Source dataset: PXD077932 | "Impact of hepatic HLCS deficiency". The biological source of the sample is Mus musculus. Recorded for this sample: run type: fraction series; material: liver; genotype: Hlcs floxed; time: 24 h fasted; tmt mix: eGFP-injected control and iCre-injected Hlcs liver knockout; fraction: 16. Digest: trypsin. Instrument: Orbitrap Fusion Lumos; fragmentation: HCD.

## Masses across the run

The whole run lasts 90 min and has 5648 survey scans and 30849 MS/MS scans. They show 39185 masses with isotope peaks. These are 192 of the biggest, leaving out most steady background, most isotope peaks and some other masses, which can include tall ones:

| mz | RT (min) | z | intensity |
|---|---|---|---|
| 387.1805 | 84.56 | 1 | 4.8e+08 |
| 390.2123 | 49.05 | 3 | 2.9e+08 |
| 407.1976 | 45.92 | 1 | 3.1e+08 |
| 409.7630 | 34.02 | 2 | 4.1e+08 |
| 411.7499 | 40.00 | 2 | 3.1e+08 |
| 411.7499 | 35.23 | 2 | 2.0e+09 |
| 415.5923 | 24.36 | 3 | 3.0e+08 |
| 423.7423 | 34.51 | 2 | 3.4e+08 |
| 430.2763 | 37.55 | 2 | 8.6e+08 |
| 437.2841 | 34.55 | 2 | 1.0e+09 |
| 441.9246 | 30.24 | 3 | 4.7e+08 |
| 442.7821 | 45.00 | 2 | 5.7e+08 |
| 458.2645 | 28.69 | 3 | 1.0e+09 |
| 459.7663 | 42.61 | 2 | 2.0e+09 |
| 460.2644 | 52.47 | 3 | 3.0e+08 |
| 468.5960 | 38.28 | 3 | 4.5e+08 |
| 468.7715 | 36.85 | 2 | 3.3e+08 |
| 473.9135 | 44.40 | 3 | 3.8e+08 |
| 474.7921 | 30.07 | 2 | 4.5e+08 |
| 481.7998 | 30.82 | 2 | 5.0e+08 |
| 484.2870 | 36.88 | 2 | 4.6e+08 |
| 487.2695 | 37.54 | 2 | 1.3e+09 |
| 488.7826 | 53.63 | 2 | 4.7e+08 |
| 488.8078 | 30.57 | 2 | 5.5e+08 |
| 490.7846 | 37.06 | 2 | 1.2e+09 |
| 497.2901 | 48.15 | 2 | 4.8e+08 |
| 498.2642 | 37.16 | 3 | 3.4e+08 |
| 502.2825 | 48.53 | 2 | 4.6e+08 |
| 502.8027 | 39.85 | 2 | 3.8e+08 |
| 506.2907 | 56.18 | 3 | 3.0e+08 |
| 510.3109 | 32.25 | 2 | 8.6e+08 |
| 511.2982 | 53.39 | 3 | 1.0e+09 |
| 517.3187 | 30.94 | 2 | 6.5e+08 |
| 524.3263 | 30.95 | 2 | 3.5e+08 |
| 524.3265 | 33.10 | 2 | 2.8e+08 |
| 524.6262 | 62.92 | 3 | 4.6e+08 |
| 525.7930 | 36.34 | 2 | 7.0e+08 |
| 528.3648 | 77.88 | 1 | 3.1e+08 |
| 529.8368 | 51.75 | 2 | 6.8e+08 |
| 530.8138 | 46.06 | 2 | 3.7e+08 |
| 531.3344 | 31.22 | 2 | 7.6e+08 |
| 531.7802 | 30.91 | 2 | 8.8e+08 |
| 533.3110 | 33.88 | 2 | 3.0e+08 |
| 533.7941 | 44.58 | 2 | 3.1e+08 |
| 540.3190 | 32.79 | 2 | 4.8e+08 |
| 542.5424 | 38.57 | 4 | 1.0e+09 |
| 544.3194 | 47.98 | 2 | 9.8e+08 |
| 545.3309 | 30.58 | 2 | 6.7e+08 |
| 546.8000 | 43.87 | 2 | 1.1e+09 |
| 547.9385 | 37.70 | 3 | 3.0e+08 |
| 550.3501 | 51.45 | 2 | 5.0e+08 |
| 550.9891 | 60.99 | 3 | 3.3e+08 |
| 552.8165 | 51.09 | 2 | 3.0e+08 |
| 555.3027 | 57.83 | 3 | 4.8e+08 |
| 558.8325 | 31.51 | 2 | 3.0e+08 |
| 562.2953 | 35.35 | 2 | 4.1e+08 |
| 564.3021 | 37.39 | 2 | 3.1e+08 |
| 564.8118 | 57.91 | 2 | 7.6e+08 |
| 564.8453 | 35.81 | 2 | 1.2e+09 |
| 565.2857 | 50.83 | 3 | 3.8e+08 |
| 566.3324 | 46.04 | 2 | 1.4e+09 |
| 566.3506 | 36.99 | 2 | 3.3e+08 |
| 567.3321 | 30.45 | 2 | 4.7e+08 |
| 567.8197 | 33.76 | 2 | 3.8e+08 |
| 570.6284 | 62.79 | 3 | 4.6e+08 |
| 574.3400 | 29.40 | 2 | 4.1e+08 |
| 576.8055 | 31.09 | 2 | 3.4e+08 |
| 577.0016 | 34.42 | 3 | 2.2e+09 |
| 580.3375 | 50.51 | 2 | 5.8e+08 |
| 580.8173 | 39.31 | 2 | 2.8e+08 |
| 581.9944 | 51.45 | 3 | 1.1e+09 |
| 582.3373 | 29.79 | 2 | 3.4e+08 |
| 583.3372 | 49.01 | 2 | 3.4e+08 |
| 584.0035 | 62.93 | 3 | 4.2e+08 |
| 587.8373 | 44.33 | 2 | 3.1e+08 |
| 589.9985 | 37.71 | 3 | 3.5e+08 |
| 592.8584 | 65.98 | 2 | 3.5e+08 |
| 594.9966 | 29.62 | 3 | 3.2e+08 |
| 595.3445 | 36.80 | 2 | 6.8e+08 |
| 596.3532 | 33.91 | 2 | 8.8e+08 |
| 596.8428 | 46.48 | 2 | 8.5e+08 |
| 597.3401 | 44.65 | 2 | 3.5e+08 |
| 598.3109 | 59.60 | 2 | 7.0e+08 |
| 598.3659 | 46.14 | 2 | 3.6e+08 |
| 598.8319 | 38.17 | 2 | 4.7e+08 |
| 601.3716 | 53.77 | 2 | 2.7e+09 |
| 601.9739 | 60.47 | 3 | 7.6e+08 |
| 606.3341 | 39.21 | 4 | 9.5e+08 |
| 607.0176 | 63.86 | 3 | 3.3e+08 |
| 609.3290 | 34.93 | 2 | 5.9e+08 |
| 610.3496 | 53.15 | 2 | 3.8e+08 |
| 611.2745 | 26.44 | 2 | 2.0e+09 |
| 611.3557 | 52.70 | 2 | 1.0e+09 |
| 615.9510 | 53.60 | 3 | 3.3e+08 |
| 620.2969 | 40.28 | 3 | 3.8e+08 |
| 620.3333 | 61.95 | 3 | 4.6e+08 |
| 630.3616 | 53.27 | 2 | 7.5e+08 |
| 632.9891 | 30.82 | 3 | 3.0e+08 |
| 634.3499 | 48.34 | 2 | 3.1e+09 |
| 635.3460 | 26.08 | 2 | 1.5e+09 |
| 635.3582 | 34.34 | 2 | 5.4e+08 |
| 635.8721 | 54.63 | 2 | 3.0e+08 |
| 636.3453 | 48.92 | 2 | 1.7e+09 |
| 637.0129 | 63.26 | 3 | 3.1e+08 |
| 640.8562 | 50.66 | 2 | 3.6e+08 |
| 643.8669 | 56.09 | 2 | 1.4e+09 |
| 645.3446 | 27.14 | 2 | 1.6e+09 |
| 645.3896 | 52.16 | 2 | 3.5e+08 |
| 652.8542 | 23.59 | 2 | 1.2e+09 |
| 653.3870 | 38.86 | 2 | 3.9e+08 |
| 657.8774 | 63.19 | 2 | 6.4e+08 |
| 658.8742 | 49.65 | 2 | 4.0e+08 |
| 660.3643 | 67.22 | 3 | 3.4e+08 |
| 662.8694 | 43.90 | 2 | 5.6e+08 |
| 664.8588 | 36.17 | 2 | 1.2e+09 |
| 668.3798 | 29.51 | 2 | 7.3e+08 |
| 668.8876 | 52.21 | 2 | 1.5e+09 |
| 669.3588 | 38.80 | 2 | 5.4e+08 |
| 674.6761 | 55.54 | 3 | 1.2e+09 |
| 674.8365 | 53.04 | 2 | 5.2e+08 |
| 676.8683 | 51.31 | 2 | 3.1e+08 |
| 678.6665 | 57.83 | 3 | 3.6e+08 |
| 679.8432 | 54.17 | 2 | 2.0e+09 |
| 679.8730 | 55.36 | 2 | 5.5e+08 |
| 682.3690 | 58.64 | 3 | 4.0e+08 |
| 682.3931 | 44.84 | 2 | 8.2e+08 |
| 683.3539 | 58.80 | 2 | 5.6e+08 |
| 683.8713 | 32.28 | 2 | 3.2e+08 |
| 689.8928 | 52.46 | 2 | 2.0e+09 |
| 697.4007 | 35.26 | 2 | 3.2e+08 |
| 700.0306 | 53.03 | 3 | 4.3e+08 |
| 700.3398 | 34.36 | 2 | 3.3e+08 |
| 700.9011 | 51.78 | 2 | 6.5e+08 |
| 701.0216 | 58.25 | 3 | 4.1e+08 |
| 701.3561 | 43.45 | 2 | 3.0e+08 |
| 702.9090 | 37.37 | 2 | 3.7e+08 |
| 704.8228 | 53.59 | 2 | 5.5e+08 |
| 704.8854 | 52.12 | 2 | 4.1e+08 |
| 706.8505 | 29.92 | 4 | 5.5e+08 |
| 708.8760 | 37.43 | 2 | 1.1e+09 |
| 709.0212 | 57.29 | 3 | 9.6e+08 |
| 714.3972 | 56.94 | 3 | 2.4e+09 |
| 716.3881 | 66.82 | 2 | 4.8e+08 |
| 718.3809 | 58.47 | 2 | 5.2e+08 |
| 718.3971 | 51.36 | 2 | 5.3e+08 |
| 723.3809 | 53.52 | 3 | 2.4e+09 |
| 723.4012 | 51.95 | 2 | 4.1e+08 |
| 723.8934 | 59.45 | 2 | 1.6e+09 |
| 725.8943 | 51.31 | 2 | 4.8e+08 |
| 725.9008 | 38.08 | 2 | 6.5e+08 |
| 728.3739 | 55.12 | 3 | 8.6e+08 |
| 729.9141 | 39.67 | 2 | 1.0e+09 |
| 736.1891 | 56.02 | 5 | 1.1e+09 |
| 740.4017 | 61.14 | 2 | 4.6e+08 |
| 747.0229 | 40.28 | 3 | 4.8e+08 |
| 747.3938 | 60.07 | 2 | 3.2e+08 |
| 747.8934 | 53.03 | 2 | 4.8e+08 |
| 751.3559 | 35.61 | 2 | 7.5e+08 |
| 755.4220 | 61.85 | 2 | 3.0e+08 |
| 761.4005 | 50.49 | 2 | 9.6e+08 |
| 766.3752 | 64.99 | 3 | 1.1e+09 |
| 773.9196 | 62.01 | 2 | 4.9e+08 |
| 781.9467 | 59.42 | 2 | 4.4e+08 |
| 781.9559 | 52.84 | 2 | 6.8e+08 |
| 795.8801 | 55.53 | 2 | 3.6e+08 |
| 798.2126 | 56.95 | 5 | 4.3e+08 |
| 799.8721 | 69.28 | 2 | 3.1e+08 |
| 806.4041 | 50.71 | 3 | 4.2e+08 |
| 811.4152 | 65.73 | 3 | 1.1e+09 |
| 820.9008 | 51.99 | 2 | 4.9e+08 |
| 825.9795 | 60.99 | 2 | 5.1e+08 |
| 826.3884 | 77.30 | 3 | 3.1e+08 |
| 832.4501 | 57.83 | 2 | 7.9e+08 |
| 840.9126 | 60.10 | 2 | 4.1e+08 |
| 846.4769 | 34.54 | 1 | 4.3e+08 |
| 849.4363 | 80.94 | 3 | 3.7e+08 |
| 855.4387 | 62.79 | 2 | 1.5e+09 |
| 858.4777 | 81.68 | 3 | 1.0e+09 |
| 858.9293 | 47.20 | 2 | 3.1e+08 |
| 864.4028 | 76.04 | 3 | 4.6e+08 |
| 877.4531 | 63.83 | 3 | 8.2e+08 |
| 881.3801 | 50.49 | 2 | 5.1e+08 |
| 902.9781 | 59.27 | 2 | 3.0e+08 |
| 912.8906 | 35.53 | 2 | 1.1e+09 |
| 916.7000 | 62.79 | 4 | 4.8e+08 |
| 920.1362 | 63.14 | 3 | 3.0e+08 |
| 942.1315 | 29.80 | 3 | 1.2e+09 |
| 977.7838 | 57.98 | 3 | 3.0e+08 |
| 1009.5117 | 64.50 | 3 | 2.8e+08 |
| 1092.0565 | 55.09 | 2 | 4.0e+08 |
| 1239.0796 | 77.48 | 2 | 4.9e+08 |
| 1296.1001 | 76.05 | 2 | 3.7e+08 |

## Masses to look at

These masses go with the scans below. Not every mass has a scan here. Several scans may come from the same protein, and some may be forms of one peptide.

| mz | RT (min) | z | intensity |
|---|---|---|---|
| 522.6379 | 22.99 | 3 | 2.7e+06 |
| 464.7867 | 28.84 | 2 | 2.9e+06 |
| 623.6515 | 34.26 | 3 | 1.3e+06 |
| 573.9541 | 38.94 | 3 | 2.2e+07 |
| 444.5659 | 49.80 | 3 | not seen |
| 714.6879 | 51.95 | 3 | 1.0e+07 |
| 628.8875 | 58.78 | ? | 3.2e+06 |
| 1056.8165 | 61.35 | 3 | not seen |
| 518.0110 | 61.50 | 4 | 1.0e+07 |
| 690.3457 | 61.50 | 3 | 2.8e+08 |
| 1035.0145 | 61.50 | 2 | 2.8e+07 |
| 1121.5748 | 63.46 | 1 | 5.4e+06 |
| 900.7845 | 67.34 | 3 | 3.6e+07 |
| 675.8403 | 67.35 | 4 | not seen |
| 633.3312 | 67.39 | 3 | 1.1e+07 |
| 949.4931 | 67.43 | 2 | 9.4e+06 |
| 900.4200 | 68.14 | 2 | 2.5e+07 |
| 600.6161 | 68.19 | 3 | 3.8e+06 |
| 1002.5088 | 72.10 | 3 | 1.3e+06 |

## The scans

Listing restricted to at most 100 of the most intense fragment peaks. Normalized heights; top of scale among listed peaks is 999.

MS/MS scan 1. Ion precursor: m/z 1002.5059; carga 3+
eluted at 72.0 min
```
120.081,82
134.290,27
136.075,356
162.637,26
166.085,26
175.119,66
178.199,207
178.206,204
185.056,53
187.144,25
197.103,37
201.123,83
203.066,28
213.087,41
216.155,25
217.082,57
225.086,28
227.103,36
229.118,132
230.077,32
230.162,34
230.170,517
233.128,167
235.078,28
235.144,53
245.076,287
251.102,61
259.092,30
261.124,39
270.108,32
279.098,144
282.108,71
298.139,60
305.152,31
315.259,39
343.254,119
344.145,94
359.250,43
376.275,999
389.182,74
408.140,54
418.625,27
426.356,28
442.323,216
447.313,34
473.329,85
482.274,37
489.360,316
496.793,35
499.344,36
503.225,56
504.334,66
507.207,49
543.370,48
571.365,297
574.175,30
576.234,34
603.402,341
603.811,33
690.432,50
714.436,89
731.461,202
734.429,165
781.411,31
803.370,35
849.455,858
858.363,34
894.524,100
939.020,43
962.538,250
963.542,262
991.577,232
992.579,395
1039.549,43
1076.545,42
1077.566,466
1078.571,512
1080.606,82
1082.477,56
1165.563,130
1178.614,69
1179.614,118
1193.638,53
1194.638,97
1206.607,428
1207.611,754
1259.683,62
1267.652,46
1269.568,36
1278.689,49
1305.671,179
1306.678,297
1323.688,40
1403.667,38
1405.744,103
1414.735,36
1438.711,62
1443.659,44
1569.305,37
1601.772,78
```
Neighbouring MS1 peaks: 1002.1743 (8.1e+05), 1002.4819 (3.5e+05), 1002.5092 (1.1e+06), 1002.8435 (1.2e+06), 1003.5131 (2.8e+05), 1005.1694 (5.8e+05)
Shortlist:
* (tmt)-LVEYDIDEVVYDEDSPYQNIK(tmt) with an M+1 precursor	85%
* other	15%
Source protein: Spermine synthase (Sms, P97355)
Peaks accounted for:
376.275,y1
489.360,y2
603.402,y3
731.461,y4
894.524,y5
991.577,y6
1193.638,y8
343.254,b1
442.323,b2
571.365,b3
734.429,b4
849.455,b5
962.538,b6
1077.566,b7
1206.607,b8
1305.671,b9
359.250,y1-NH3
714.436,y4-NH3
315.259,a1
543.370,a3
1178.614,a8
185.056,int(DS-H2O)
201.123,int(VE-CO)
203.066,int(DS)
217.082,int(DE-CO)
229.118,int(VE)
233.128,int(PY-CO)
245.076,int(DE)
251.102,int(YD-CO)
261.124,int(PY)
279.098,int(YD)
344.145,int(DID)
389.182,int(PYQ)
408.140,int(EYD)
503.225,int(PYQN)
507.207,int(VEYD)
136.075,imm(Y)
230.170,cleaved tag
963.542,b6 M+1
992.579,y6 M+1
1078.571,b7 M+1
1179.614,a8 M+1
1194.638,y8 M+1
1207.611,b8 M+1
1306.678,b9 M+1

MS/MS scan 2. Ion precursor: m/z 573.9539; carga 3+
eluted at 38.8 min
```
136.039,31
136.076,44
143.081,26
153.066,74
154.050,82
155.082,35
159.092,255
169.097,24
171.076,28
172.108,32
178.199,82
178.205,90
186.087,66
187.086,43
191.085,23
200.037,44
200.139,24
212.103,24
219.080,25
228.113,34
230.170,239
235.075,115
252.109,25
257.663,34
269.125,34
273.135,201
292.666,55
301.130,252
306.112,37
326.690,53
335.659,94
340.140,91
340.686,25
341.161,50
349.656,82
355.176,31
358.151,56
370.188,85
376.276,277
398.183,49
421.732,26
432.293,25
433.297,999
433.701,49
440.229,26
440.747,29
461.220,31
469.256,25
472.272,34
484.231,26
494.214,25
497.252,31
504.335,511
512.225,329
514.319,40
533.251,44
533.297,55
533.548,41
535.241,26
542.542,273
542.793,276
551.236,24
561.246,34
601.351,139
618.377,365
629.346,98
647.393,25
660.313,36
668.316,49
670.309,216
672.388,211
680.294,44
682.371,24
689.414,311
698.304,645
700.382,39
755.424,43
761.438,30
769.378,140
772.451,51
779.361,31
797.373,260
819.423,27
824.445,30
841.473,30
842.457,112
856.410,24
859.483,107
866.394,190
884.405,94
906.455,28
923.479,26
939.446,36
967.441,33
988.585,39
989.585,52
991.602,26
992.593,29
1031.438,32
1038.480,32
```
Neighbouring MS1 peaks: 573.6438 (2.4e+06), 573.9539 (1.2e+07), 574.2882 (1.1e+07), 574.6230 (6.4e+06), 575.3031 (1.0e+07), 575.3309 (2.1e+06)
Shortlist:
* HYGPGWVSM(ox)ANAGK(tmt)	99%
Source protein: Peptidyl-prolyl cis-trans isomerase B (Ppib, P24369)
Peaks accounted for:
376.276,y1
433.297,y2
504.335,y3
618.377,y4
689.414,y5
923.479,y7
301.130,b2
358.151,b3
512.225,b5
698.304,b6
349.656,b6++
797.373,b7
884.405,b8
1031.438,b9
601.351,y4-NH3
672.388,y5-NH3
772.451,y6-CH4SO
819.423,y6-NH3
859.483,y7-CH4SO
906.455,y7-NH3
340.140,b3-H2O
494.214,b5-H2O
680.294,b6-H2O
779.361,b7-H2O
866.394,b8-H2O
433.701,b8-H2O++
967.441,b9-CH4SO
1038.480,b10-CH4SO
273.135,a2
484.231,a5
670.309,a6
769.378,a7
856.410,a8
155.082,int(GP)
186.087,int(AN)
191.085,int(M(ox)A-CO)
212.103,int(GPG)
219.080,int(M(ox)A)
235.075,int(SM(ox))
306.112,int(SM(ox)A)
341.161,int(PGW)
398.183,int(GPGW)
440.229,int(PGWV)
136.076,imm(Y)
159.092,imm(W)
230.170,cleaved tag

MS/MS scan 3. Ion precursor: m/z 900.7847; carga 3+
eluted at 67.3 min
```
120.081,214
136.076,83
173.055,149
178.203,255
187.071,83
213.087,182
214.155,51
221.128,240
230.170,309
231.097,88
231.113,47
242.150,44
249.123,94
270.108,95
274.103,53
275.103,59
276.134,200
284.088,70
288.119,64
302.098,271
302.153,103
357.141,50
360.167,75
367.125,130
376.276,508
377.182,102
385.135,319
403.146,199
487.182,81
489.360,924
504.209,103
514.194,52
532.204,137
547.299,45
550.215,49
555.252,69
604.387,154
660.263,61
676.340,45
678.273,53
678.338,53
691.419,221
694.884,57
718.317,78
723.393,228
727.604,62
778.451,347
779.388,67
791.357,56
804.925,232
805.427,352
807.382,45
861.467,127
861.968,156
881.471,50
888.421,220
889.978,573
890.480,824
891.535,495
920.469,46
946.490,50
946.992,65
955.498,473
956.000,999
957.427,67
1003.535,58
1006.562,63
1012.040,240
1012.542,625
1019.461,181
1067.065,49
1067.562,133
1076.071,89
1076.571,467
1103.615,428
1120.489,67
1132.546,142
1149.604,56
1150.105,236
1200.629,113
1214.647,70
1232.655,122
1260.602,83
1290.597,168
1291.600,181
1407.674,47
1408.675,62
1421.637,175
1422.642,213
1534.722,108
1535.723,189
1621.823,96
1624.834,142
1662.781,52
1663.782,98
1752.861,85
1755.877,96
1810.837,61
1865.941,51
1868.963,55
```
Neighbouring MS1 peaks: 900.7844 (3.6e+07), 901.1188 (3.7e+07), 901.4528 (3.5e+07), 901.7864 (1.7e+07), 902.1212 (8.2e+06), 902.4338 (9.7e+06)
Shortlist:
* DGETFQLMGLYGREPDLSSDIK(tmt)	99%
Source protein: Major urinary protein 11 (Mup11, P04938) (or a close relative)
Peaks accounted for:
376.276,y1
489.360,y2
604.387,y3
691.419,y4
778.451,y5
891.535,y6
1006.562,y7
1103.615,y8
1232.655,y9
694.884,y10++
723.393,y11++
804.925,y12++
861.467,y13++
889.978,y14++
955.498,y15++
1012.040,y16++
1076.071,y17++
1149.604,y18++
173.055,b2
302.098,b3
403.146,b4
550.215,b5
678.273,b6
791.357,b7
1214.647,y9-H2O
881.471,y14-NH3++
946.490,y15-H2O++
946.992,y15-NH3++
1003.535,y16-NH3++
1067.065,y17-H2O++
1067.562,y17-NH3++
284.088,b3-H2O
385.135,b4-H2O
532.204,b5-H2O
660.263,b6-H2O
274.103,a3
187.071,int(GE)
213.087,int(PD)
214.155,int(QL-CO)
221.128,int(TF-CO)
231.097,int(ET)
231.113,int(TF-H2O)
242.150,int(QL)
249.123,int(TF)
270.108,int(GET-H2O)
276.134,int(FQ)
288.119,int(GET)
302.153,int(LMG)
377.182,int(TFQ)
120.081,imm(F)
136.076,imm(Y)
230.170,cleaved tag
805.427,y12++ M+1
861.968,y13++ M+1
890.480,y14++ M+1
956.000,y15++ M+1

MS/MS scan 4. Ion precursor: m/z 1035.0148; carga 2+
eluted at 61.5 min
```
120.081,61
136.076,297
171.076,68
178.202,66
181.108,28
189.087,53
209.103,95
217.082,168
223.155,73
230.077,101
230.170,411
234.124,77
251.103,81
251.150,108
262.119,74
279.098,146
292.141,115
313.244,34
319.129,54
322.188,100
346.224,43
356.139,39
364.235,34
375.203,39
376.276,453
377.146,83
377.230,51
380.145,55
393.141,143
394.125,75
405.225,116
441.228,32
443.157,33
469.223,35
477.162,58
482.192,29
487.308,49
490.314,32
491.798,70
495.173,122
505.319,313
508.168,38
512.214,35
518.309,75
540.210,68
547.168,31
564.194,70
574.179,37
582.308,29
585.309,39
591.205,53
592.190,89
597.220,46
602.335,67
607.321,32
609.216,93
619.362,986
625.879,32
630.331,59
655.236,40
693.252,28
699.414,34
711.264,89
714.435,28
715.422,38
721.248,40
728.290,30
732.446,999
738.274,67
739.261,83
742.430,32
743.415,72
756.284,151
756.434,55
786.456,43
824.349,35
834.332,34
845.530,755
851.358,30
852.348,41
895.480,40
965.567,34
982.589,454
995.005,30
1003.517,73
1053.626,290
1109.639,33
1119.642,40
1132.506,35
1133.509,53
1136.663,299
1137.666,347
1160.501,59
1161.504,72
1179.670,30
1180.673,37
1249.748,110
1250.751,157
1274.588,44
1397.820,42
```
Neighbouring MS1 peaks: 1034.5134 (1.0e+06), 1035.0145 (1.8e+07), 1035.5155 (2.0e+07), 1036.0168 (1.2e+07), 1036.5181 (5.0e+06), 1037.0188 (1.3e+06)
Shortlist:
* TDYDNFLM(ox)AHLINEK(tmt)	99%
Source protein: Major urinary protein 11 (Mup11, P04938) (or a close relative)
Peaks accounted for:
376.276,y1
505.319,y2
619.362,y3
732.446,y4
845.530,y5
982.589,y6
1053.626,y7
217.082,b2
380.145,b3
495.173,b4
609.216,b5
756.284,b6
487.308,y2-H2O
602.335,y3-NH3
714.435,y4-H2O
715.422,y4-NH3
965.567,y6-NH3
518.309,y7-H2O++
1136.663,y8-CH4SO
1249.748,y9-CH4SO
477.162,b4-H2O
591.205,b5-H2O
592.190,b5-NH3
738.274,b6-H2O
739.261,b6-NH3
851.358,b7-H2O
852.348,b7-NH3
1160.501,b10-CH4SO
189.087,a2
728.290,a6
181.108,int(AH-CO)
209.103,int(AH)
223.155,int(HL-CO)
230.077,int(DN)
234.124,int(NF-CO)
251.103,int(DY-CO)
251.150,int(HL)
262.119,int(NF)
279.098,int(DY)
322.188,int(AHL)
356.139,int(M(ox)AH)
364.235,int(HLI)
375.203,int(NFL)
377.146,int(DNF)
393.141,int(YDN)
394.125,int(DYD)
469.223,int(LM(ox)AH)
508.168,int(DYDN)
540.210,int(YDNF)
120.081,imm(F)
136.076,imm(Y)
230.170,cleaved tag
1137.666,y8-CH4SO M+1
1161.504,b10-CH4SO M+1
1250.751,y9-CH4SO M+1

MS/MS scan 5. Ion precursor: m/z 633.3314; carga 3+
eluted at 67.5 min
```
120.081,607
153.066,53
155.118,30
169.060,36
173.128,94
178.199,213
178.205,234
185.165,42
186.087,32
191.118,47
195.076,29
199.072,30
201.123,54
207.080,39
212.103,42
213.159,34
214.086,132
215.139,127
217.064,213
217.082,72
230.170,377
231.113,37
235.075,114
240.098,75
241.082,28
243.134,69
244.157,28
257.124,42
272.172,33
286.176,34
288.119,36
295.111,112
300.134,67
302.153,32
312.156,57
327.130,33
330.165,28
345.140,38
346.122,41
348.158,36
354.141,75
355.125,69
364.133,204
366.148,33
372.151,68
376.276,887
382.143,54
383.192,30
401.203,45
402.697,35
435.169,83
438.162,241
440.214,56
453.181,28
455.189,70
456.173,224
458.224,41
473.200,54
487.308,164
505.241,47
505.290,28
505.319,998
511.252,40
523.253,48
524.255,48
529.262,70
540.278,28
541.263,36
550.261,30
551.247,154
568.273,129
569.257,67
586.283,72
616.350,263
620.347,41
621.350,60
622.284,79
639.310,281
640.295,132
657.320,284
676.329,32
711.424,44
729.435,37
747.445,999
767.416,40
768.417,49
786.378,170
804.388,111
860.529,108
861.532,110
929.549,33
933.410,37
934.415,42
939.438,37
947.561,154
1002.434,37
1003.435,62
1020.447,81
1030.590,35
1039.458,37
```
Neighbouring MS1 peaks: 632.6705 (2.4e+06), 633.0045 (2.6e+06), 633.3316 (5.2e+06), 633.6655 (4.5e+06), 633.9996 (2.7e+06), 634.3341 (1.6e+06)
Shortlist:
* QGADTLAFM(ox)SLLEEK(tmt)	99%
Source protein: Metaxin-1 (Mtx1, P47802)
Peaks accounted for:
376.276,y1
505.319,y2
747.445,y4
860.529,y5
947.561,y6
186.087,b2
257.124,b3
372.151,b4
473.200,b5
586.283,b6
657.320,b7
804.388,b8
487.308,y2-H2O
244.157,y2-H2O++
616.350,y3-H2O
729.435,y4-H2O
929.549,y6-H2O
169.060,b2-NH3
240.098,b3-NH3
354.141,b4-H2O
355.125,b4-NH3
455.189,b5-H2O
456.173,b5-NH3
568.273,b6-H2O
569.257,b6-NH3
639.310,b7-H2O
640.295,b7-NH3
786.378,b8-H2O
933.410,b9-H2O
1020.447,b10-H2O
173.128,int(SL-CO)
199.072,int(DT-H2O)
201.123,int(SL)
207.080,int(M(ox)S-CO)
215.139,int(TL)
217.064,int(M(ox)S-H2O)
217.082,int(DT)
235.075,int(M(ox)S)
243.134,int(LE)
286.176,int(TLA)
288.119,int(ADT)
295.111,int(FM(ox))
312.156,int(DTL-H2O)
330.165,int(DTL)
345.140,int(GADT)
348.158,int(M(ox)SL)
364.133,int(FM(ox)S-H2O)
366.148,int(AFM(ox))
382.143,int(FM(ox)S)
401.203,int(ADTL)
453.181,int(AFM(ox)S)
120.081,imm(F)
230.170,cleaved tag
861.532,y5 M+1
934.415,b9-H2O M+1

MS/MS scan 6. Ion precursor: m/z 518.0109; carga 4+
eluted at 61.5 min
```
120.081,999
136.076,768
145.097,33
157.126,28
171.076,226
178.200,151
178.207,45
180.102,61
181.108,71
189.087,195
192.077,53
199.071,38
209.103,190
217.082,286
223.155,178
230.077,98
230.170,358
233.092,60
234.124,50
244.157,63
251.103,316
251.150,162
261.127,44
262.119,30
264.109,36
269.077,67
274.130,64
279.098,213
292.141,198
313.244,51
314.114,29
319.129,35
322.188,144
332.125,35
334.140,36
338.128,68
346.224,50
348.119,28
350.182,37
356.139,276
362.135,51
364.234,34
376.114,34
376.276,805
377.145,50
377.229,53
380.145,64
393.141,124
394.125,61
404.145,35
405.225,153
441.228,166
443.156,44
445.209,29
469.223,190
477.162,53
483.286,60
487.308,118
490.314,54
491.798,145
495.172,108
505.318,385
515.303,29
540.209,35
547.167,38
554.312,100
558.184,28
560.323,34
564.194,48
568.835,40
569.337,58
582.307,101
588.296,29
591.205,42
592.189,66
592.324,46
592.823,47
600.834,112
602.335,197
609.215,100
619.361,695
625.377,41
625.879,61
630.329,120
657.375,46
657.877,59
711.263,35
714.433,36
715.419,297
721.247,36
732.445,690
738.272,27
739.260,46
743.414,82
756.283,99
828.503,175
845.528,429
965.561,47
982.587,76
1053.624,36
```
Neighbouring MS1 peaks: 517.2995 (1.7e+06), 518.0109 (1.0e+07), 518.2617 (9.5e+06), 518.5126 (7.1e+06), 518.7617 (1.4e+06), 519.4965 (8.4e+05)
Same neutral mass as scan 4, at another charge and at about the same time. Shared peaks include that scan's b6, y1, y2, y3, y4, y5, y6 and y7.
Shortlist:
* TDYDNFLM(ox)AHLINEK(tmt)	99%
Source protein: Major urinary protein 11 (Mup11, P04938) (or a close relative)
Peaks accounted for:
376.276,y1
505.318,y2
619.361,y3
732.445,y4
845.528,y5
982.587,y6
491.798,y6++
1053.624,y7
600.834,y8++
657.375,y9++
217.082,b2
380.145,b3
495.172,b4
609.215,b5
756.283,b6
487.308,y2-H2O
244.157,y2-H2O++
602.335,y3-NH3
714.433,y4-H2O
715.419,y4-NH3
828.503,y5-NH3
965.561,y6-NH3
483.286,y6-NH3++
568.835,y8-CH4SO++
592.324,y8-NH3++
625.377,y9-CH4SO++
199.071,b2-H2O
362.135,b3-H2O
477.162,b4-H2O
591.205,b5-H2O
592.189,b5-NH3
738.272,b6-H2O
739.260,b6-NH3
189.087,a2
181.108,int(AH-CO)
209.103,int(AH)
223.155,int(HL-CO)
230.077,int(DN)
234.124,int(NF-CO)
251.103,int(DY-CO)
251.150,int(HL)
261.127,int(LM(ox))
262.119,int(NF)
279.098,int(DY)
322.188,int(AHL)
356.139,int(M(ox)AH)
364.234,int(HLI)
377.145,int(DNF)
393.141,int(YDN)
394.125,int(DYD)
469.223,int(LM(ox)AH)
540.209,int(YDNF)
120.081,imm(F)
136.076,imm(Y)
230.170,cleaved tag
592.823,y8-NH3++ M+1
625.879,y9-CH4SO++ M+1
657.877,y9++ M+1

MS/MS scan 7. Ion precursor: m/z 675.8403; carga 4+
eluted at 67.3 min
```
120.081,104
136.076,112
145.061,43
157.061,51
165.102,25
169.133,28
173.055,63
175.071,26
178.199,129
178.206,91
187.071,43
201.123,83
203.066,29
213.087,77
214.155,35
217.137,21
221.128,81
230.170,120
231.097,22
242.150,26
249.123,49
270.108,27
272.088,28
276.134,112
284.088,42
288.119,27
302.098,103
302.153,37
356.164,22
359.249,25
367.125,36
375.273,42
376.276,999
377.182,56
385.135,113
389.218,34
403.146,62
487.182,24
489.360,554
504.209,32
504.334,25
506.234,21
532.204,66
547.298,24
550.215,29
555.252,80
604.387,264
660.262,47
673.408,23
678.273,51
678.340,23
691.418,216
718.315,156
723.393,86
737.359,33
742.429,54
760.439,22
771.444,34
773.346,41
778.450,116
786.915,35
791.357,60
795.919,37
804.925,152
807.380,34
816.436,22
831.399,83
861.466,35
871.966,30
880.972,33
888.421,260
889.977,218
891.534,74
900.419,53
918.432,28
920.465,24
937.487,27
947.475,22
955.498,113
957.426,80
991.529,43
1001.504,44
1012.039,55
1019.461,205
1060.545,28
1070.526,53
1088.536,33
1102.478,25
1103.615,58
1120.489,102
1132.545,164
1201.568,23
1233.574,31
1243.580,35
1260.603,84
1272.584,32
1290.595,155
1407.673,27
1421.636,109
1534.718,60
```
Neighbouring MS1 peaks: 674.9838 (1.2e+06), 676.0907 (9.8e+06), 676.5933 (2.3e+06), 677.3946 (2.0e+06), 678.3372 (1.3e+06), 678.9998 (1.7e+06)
Same neutral mass as scan 3, at another charge and at about the same time. Recurring here: that scan's y6, y8, y11++, y12++, y13++, y14++, y15++ and y16++.
Shortlist:
* DGETFQLMGLYGREPDLSSDIK(tmt)	99%
Source protein: Major urinary protein 11 (Mup11, P04938) (or a close relative)
Peaks accounted for:
376.276,y1
489.360,y2
604.387,y3
691.418,y4
778.450,y5
891.534,y6
1103.615,y8
723.393,y11++
804.925,y12++
861.466,y13++
889.977,y14++
955.498,y15++
1012.039,y16++
173.055,b2
302.098,b3
403.146,b4
550.215,b5
678.273,b6
791.357,b7
359.249,y1-NH3
673.408,y4-H2O
760.439,y5-H2O
795.919,y12-H2O++
880.972,y14-H2O++
284.088,b3-H2O
385.135,b4-H2O
532.204,b5-H2O
660.262,b6-H2O
773.346,b7-H2O
145.061,a2
157.061,int(SS-H2O)
175.071,int(SS)
187.071,int(GE)
201.123,int(LS)
203.066,int(SD)
213.087,int(PD)
214.155,int(QL-CO)
221.128,int(TF-CO)
231.097,int(ET)
242.150,int(QL)
249.123,int(TF)
270.108,int(GET-H2O)
276.134,int(FQ)
288.119,int(GET)
302.153,int(LMG)
377.182,int(TFQ)
389.218,int(FQL)
506.234,int(YGRE)
120.081,imm(F)
136.076,imm(Y)
230.170,cleaved tag

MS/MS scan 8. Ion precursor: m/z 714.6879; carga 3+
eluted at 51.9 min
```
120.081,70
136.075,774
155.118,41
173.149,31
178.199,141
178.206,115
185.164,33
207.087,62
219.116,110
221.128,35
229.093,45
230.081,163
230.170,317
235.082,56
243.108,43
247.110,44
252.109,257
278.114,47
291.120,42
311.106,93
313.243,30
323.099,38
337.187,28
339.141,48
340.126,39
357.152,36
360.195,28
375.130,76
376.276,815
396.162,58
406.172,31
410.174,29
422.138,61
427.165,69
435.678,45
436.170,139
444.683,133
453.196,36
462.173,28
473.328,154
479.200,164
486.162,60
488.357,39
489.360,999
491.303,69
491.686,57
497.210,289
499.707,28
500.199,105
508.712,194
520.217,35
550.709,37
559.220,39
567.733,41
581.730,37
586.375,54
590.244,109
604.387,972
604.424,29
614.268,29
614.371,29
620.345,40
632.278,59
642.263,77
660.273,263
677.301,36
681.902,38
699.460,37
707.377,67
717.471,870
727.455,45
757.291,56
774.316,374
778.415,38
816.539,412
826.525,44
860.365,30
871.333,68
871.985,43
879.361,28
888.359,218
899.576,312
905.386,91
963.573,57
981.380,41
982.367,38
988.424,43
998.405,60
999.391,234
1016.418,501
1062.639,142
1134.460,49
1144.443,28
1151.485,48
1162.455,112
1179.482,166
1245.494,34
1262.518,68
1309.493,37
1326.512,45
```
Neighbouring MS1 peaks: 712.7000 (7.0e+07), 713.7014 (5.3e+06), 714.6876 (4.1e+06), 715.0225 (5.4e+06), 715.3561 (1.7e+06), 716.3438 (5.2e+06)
Shortlist:
* HNSGTYNNQYM(ox)VLDLK(tmt)	99%
Source protein: Phospholipase B-like 1 (Plbd1, Q8VCI0)
Peaks accounted for:
376.276,y1
489.360,y2
604.387,y3
717.471,y4
816.539,y5
963.573,y6
252.109,b2
339.141,b3
396.162,b4
497.210,b5
660.273,b6
774.316,b7
888.359,b8
444.683,b8++
1016.418,b9
508.712,b9++
1179.482,b10
590.244,b10++
1326.512,b11
586.375,y3-H2O
699.460,y4-H2O
899.576,y6-CH4SO
1062.639,y7-CH4SO
235.082,b2-NH3
479.200,b5-H2O
642.263,b6-H2O
757.291,b7-NH3
871.333,b8-NH3
435.678,b8-H2O++
436.170,b8-NH3++
998.405,b9-H2O
999.391,b9-NH3
499.707,b9-H2O++
500.199,b9-NH3++
1162.455,b10-NH3
581.730,b10-NH3++
1262.518,b11-CH4SO
1309.493,b11-NH3
632.278,a6
860.365,a8
988.424,a9
1151.485,a10
219.116,int(M(ox)V-CO)
229.093,int(NN)
243.108,int(NQ)
247.110,int(M(ox)V)
278.114,int(YN)
311.106,int(YM(ox))
357.152,int(NNQ)
360.195,int(M(ox)VL)
406.172,int(NQY)
410.174,int(YM(ox)V)
520.217,int(YNNQ)
136.075,imm(Y)
230.170,cleaved tag

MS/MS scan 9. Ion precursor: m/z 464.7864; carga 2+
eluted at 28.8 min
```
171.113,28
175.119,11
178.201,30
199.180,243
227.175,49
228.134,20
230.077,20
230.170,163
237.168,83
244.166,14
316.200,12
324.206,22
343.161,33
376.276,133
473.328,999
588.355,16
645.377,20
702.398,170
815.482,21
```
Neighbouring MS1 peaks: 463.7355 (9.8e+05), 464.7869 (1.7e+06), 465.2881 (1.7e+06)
Shortlist:
* ILGGDPK(tmt)	99%
Source protein: WD repeat-containing protein 1 (Wdr1, O88342)
Peaks accounted for:
376.276,y1
473.328,y2
588.355,y3
645.377,y4
702.398,y5
815.482,y6
227.175,b2
199.180,a2
171.113,int(LG)
228.134,int(LGG)
230.077,int(GGD)
343.161,int(LGGD)
230.170,cleaved tag

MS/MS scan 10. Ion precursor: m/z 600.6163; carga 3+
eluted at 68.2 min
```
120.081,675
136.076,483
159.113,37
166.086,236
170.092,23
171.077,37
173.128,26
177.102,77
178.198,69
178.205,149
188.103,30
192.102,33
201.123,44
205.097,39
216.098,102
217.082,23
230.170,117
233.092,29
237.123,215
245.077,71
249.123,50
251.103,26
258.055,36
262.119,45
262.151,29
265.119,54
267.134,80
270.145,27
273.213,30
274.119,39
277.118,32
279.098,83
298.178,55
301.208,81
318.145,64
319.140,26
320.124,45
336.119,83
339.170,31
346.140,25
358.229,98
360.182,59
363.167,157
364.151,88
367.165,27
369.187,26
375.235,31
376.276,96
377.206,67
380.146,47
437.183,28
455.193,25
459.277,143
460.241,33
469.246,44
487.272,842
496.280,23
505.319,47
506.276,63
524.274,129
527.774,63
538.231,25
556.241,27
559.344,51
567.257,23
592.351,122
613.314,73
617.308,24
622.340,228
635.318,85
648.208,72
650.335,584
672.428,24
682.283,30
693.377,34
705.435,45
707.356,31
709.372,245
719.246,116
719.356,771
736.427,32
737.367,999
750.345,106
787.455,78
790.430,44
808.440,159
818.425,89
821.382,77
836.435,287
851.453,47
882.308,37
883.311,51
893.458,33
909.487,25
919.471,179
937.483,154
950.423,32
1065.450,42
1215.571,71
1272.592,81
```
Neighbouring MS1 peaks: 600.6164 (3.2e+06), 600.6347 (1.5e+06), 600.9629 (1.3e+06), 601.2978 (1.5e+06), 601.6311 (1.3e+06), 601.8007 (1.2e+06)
Shortlist:
* (tmt)-AGEYSVTYDGFNTF	99%
Source protein: Major urinary protein 11 (Mup11, P04938) (or a close relative)
Peaks accounted for:
166.086,y1
267.134,y2
301.208,b1
358.229,b2
487.272,b3
650.335,b4
737.367,b5
836.435,b6
937.483,b7
1215.571,b9
1272.592,b10
249.123,y2-H2O
363.167,y3-H2O
364.151,y3-NH3
567.257,y5-H2O
682.283,y6-H2O
719.356,b5-H2O
818.425,b6-H2O
919.471,b7-H2O
273.213,a1
459.277,a3
622.340,a4
709.372,a5
808.440,a6
909.487,a7
173.128,int(VT-CO)
177.102,int(GF-CO)
188.103,int(NT-CO)
201.123,int(VT)
205.097,int(GF)
216.098,int(NT)
233.092,int(YS-H2O)
237.123,int(TY-CO)
251.103,int(YS)
262.119,int(FN)
265.119,int(TY)
279.098,int(YD)
319.140,int(GFN)
320.124,int(DGF)
336.119,int(YDG)
380.146,int(EYS)
120.081,imm(F)
136.076,imm(Y)
230.170,cleaved tag

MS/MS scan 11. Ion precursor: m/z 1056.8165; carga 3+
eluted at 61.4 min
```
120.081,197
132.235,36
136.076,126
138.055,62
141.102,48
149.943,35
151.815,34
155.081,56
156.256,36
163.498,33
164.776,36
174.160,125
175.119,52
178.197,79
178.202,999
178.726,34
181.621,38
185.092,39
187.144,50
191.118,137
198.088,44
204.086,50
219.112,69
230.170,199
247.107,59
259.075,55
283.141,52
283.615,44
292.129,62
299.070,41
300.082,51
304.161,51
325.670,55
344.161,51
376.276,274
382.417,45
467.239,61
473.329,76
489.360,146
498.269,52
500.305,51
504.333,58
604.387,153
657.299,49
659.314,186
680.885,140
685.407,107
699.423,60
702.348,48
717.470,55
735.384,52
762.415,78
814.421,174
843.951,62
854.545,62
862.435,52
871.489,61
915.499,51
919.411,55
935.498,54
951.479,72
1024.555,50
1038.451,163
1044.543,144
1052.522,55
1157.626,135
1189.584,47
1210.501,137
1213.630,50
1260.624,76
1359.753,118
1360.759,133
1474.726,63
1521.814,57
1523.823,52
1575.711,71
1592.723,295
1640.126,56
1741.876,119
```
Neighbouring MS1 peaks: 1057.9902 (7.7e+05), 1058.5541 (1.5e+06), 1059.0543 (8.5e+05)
Shortlist: no reliable match

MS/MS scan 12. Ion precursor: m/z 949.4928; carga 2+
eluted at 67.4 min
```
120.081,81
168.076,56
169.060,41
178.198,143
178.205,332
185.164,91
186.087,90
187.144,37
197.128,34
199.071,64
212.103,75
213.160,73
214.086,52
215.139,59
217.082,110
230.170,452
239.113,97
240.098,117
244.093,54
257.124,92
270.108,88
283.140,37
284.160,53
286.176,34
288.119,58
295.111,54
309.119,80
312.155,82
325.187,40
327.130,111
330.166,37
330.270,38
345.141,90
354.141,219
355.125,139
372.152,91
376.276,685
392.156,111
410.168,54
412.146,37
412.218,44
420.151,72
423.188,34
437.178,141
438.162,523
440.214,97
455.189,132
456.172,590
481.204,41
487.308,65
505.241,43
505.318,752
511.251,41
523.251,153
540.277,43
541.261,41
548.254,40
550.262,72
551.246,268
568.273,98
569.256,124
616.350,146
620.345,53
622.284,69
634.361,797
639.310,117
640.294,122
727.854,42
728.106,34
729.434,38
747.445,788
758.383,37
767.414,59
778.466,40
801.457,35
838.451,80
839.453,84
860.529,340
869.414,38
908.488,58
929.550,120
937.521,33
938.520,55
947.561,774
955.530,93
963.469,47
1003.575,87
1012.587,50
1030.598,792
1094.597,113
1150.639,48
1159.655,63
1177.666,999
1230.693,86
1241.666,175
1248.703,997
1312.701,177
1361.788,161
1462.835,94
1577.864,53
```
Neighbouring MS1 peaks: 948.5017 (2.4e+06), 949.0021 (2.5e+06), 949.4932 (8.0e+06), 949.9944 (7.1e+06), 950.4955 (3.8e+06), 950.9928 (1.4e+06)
Same neutral mass as scan 5, in a different charge state and at about the same time. Shared peaks include that scan's b2, b3, b4, y1, y2, y4, y5 and y6.
Shortlist:
* QGADTLAFM(ox)SLLEEK(tmt)	99%
Source protein: Metaxin-1 (Mtx1, P47802)
Peaks accounted for:
376.276,y1
505.318,y2
634.361,y3
747.445,y4
860.529,y5
947.561,y6
1094.597,y7
1241.666,y8
1312.701,y9
186.087,b2
257.124,b3
372.152,b4
487.308,y2-H2O
616.350,y3-H2O
729.434,y4-H2O
929.550,y6-H2O
1030.598,y7-CH4SO
1177.666,y8-CH4SO
1248.703,y9-CH4SO
1361.788,y10-CH4SO
1462.835,y11-CH4SO
1577.864,y12-CH4SO
168.076,b2-H2O
169.060,b2-NH3
239.113,b3-H2O
240.098,b3-NH3
354.141,b4-H2O
355.125,b4-NH3
455.189,b5-H2O
456.172,b5-NH3
568.273,b6-H2O
569.256,b6-NH3
639.310,b7-H2O
640.294,b7-NH3
187.144,int(TL-CO)
197.128,int(TL-H2O)
199.071,int(DT-H2O)
215.139,int(TL)
217.082,int(DT)
244.093,int(GAD)
270.108,int(ADT-H2O)
286.176,int(TLA)
288.119,int(ADT)
295.111,int(FM(ox))
312.155,int(DTL-H2O)
330.166,int(DTL)
345.141,int(GADT)
120.081,imm(F)
230.170,cleaved tag

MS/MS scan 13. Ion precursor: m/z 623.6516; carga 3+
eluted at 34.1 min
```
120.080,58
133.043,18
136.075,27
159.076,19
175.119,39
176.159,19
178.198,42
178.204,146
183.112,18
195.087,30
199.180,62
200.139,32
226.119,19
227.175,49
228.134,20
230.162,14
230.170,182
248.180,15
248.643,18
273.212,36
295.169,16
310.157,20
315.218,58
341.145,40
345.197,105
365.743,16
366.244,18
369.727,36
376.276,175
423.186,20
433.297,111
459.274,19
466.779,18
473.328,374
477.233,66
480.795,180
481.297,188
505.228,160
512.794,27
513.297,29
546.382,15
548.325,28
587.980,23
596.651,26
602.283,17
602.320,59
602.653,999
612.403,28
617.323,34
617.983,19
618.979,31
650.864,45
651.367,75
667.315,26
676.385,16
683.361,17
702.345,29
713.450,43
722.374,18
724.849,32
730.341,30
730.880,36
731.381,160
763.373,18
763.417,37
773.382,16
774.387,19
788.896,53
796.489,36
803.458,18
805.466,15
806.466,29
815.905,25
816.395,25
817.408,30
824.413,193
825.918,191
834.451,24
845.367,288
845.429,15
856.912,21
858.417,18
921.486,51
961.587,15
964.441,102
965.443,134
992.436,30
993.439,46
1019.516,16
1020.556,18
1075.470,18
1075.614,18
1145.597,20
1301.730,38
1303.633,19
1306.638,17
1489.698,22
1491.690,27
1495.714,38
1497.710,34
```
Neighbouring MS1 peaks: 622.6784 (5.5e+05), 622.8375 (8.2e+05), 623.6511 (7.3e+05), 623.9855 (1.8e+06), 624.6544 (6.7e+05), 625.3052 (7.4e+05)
Shortlist:
* (tmt)-DC(cam)PQDFM(ox)TRPK(tmt)	99%
Source protein: DIS3-like exonuclease 2 (Dis3l2, Q8CI75)
Peaks accounted for:
376.276,y1
473.328,y2
315.218,y3++
365.743,y4++
512.794,y6++
345.197,b1
505.228,b2
602.283,b3
730.341,b4
845.367,b5
992.436,b6
612.403,y3-NH3
713.450,y4-NH3
480.795,y6-CH4SO++
1075.614,y7-CH4SO
1075.470,b7-CH4SO
477.233,a2
702.345,a4
964.441,a6
602.320,precursor-CH4SO+++
617.983,precursor-NH3+++
341.145,int(PQD)
120.080,imm(F)
133.043,imm(C(cam))
230.170,cleaved tag
481.297,y6-CH4SO++ M+1
513.297,y6++ M+1

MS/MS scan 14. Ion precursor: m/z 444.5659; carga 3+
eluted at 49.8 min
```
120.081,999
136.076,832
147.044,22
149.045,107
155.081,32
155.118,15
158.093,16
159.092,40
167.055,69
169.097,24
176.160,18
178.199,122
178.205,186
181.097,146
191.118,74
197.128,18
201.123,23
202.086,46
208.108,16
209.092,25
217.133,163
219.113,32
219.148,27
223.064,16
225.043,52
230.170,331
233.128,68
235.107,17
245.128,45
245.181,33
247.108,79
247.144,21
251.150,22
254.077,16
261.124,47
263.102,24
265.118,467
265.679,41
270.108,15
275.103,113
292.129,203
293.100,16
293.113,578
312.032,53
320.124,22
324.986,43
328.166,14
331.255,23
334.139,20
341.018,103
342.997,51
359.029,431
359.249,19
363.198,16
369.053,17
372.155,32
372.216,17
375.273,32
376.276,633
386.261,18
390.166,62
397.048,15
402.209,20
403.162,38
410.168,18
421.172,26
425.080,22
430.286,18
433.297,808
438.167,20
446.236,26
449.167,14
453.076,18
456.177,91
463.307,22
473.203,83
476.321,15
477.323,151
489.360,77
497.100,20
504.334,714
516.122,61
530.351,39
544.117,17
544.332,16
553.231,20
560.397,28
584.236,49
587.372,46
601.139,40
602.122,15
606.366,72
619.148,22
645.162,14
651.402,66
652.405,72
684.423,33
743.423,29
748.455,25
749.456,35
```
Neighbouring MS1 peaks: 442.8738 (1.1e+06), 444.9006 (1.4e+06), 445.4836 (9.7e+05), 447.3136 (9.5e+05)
Shortlist:
* YEYQPFAGK(tmt)	99%
Source protein: WD repeat-containing protein 1 (Wdr1, O88342)
Peaks accounted for:
376.276,y1
433.297,y2
504.334,y3
651.402,y4
748.455,y5
293.113,b2
456.177,b3
584.236,b4
359.249,y1-NH3
275.103,b2-H2O
438.167,b3-H2O
265.118,a2
191.118,int(FA-CO)
217.133,int(PF-CO)
219.113,int(FA)
245.128,int(PF)
292.129,int(YQ)
403.162,int(EYQ-H2O)
421.172,int(EYQ)
120.081,imm(F)
136.076,imm(Y)
230.170,cleaved tag

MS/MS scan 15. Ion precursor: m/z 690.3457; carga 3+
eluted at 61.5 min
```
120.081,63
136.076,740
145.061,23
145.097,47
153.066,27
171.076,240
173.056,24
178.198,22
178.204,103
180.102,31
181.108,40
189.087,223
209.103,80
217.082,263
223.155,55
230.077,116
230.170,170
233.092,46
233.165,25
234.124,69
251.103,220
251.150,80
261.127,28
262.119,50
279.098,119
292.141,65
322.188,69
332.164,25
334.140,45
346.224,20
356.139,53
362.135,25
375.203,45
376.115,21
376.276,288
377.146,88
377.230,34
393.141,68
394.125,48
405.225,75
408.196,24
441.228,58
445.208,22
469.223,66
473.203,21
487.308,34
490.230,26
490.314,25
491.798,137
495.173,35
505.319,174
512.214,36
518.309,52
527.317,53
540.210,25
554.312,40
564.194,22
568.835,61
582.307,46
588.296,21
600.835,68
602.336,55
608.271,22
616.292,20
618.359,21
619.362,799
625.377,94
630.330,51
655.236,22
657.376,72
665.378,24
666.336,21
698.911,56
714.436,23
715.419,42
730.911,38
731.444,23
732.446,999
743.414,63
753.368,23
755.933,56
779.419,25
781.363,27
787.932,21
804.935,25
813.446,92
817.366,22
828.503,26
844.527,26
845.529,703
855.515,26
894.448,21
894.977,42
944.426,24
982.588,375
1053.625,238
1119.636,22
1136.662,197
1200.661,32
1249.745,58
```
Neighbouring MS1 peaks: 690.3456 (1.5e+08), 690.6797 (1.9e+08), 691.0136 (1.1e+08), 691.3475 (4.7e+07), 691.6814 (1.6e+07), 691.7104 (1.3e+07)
The same neutral mass as scan 4, at another charge and at about the same time. The peaks in common include that scan's b4, y1, y2, y3, y4, y5, y6 and y7.
Shortlist:
* TDYDNFLM(ox)AHLINEK(tmt)	99%
Source protein: Major urinary protein 11 (Mup11, P04938) (or a close relative)
Peaks accounted for:
376.276,y1
505.319,y2
619.362,y3
732.446,y4
845.529,y5
982.588,y6
491.798,y6++
1053.625,y7
527.317,y7++
1200.661,y8
600.835,y8++
657.376,y9++
730.911,y10++
787.932,y11++
217.082,b2
495.173,b4
487.308,y2-H2O
602.336,y3-NH3
714.436,y4-H2O
715.419,y4-NH3
828.503,y5-NH3
518.309,y7-H2O++
1136.662,y8-CH4SO
568.835,y8-CH4SO++
1249.745,y9-CH4SO
625.377,y9-CH4SO++
698.911,y10-CH4SO++
755.933,y11-CH4SO++
779.419,y11-NH3++
362.135,b3-H2O
189.087,a2
181.108,int(AH-CO)
209.103,int(AH)
223.155,int(HL-CO)
230.077,int(DN)
234.124,int(NF-CO)
251.103,int(DY-CO)
251.150,int(HL)
261.127,int(LM(ox))
262.119,int(NF)
279.098,int(DY)
322.188,int(AHL)
332.164,int(LM(ox)A)
356.139,int(M(ox)AH)
375.203,int(NFL)
377.146,int(DNF)
393.141,int(YDN)
394.125,int(DYD)
408.196,int(FLM(ox))
469.223,int(LM(ox)AH)
490.230,int(DNFL)
540.210,int(YDNF)
120.081,imm(F)
136.076,imm(Y)
230.170,cleaved tag

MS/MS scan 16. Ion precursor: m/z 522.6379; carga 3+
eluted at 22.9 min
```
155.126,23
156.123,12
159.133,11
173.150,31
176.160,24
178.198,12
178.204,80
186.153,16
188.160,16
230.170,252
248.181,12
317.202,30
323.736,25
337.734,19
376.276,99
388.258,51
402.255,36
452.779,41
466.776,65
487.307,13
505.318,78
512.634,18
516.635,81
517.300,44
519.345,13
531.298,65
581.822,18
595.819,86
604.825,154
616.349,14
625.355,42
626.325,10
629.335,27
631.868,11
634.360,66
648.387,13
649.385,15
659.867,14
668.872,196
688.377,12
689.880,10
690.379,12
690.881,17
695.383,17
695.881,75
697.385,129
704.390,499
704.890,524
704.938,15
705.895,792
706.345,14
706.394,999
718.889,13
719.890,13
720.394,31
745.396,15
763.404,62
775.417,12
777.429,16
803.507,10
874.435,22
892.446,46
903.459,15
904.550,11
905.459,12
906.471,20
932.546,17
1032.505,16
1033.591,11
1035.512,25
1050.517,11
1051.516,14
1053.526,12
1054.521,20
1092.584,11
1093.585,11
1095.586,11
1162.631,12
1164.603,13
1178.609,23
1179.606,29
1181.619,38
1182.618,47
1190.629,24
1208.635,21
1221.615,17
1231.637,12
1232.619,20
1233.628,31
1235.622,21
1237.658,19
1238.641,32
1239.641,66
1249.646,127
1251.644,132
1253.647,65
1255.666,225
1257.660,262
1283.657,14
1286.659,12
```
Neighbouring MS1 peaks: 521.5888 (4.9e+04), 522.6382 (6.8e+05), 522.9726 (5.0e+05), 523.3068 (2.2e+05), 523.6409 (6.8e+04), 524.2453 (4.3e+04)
Shortlist:
* (tmt)-SK(tmt)EEEEK(tmt)	90%
Source protein: Protein-L-isoaspartate O-methyltransferase domain-containing protein 1 (Pcmtd1, P59913) (or a close relative)
Peaks accounted for:
376.276,y1
505.318,y2
634.360,y3
763.404,y4
892.446,y5
625.355,y6++
317.202,b1
337.734,b2++
803.507,b3
402.255,b3++
932.546,b4
466.776,b4++
531.298,b5++
1190.629,b6
595.819,b6++
487.307,y2-H2O
616.349,y3-H2O
745.396,y4-H2O
874.435,y5-H2O
904.550,a4
1162.631,a6
516.635,precursor-H2O+++
230.170,cleaved tag

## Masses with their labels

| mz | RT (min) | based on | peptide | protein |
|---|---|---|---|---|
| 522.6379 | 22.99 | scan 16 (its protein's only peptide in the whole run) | (tmt)-SK(tmt)EEEEK(tmt) | Pcmtd1 (or a close relative) (rests on one peptide) |
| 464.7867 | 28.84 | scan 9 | ILGGDPK(tmt) | Wdr1 |
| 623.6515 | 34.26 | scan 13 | (tmt)-DC(cam)PQDFM(ox)TRPK(tmt) | Dis3l2 |
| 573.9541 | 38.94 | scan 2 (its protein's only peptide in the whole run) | HYGPGWVSM(ox)ANAGK(tmt) | Ppib (rests on one peptide) |
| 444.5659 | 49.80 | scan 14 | YEYQPFAGK(tmt) | Wdr1 |
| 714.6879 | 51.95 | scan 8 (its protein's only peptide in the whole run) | HNSGTYNNQYM(ox)VLDLK(tmt) | Plbd1 (rests on one peptide) |
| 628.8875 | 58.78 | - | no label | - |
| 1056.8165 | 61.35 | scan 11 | no label | - |
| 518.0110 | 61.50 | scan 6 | TDYDNFLM(ox)AHLINEK(tmt) | Mup11 (or a close relative) |
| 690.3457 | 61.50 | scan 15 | TDYDNFLM(ox)AHLINEK(tmt) | Mup11 (or a close relative) |
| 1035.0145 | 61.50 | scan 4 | TDYDNFLM(ox)AHLINEK(tmt) | Mup11 (or a close relative) |
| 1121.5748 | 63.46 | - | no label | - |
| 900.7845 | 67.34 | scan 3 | DGETFQLMGLYGREPDLSSDIK(tmt) | Mup11 (or a close relative) |
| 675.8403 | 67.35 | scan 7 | DGETFQLMGLYGREPDLSSDIK(tmt) | Mup11 (or a close relative) |
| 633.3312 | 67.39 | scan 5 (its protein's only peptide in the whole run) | QGADTLAFM(ox)SLLEEK(tmt) | Mtx1 (rests on one peptide) |
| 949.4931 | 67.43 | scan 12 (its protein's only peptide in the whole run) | QGADTLAFM(ox)SLLEEK(tmt) | Mtx1 (rests on one peptide) |
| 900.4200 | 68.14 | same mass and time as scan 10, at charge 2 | (tmt)-AGEYSVTYDGFNTF | Mup11 (or a close relative) |
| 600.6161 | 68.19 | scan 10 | (tmt)-AGEYSVTYDGFNTF | Mup11 (or a close relative) |
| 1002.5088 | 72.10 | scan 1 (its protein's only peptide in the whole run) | (tmt)-LVEYDIDEVVYDEDSPYQNIK(tmt) with an M+1 precursor | Sms (rests on one peptide) |

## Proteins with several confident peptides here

- Scans 3, 4, 6, 7, 10 and 15: 3 peptides of Major urinary protein 11 (Mup11, P04938). These scans cover residues 96-109 and 114-150 of its 181 residues. Each could also come from a close relative.
- Scans 9 and 14: 2 peptides of WD repeat-containing protein 1 (Wdr1, O88342). These scans cover residues 22-28 and 96-104 of its 606 residues.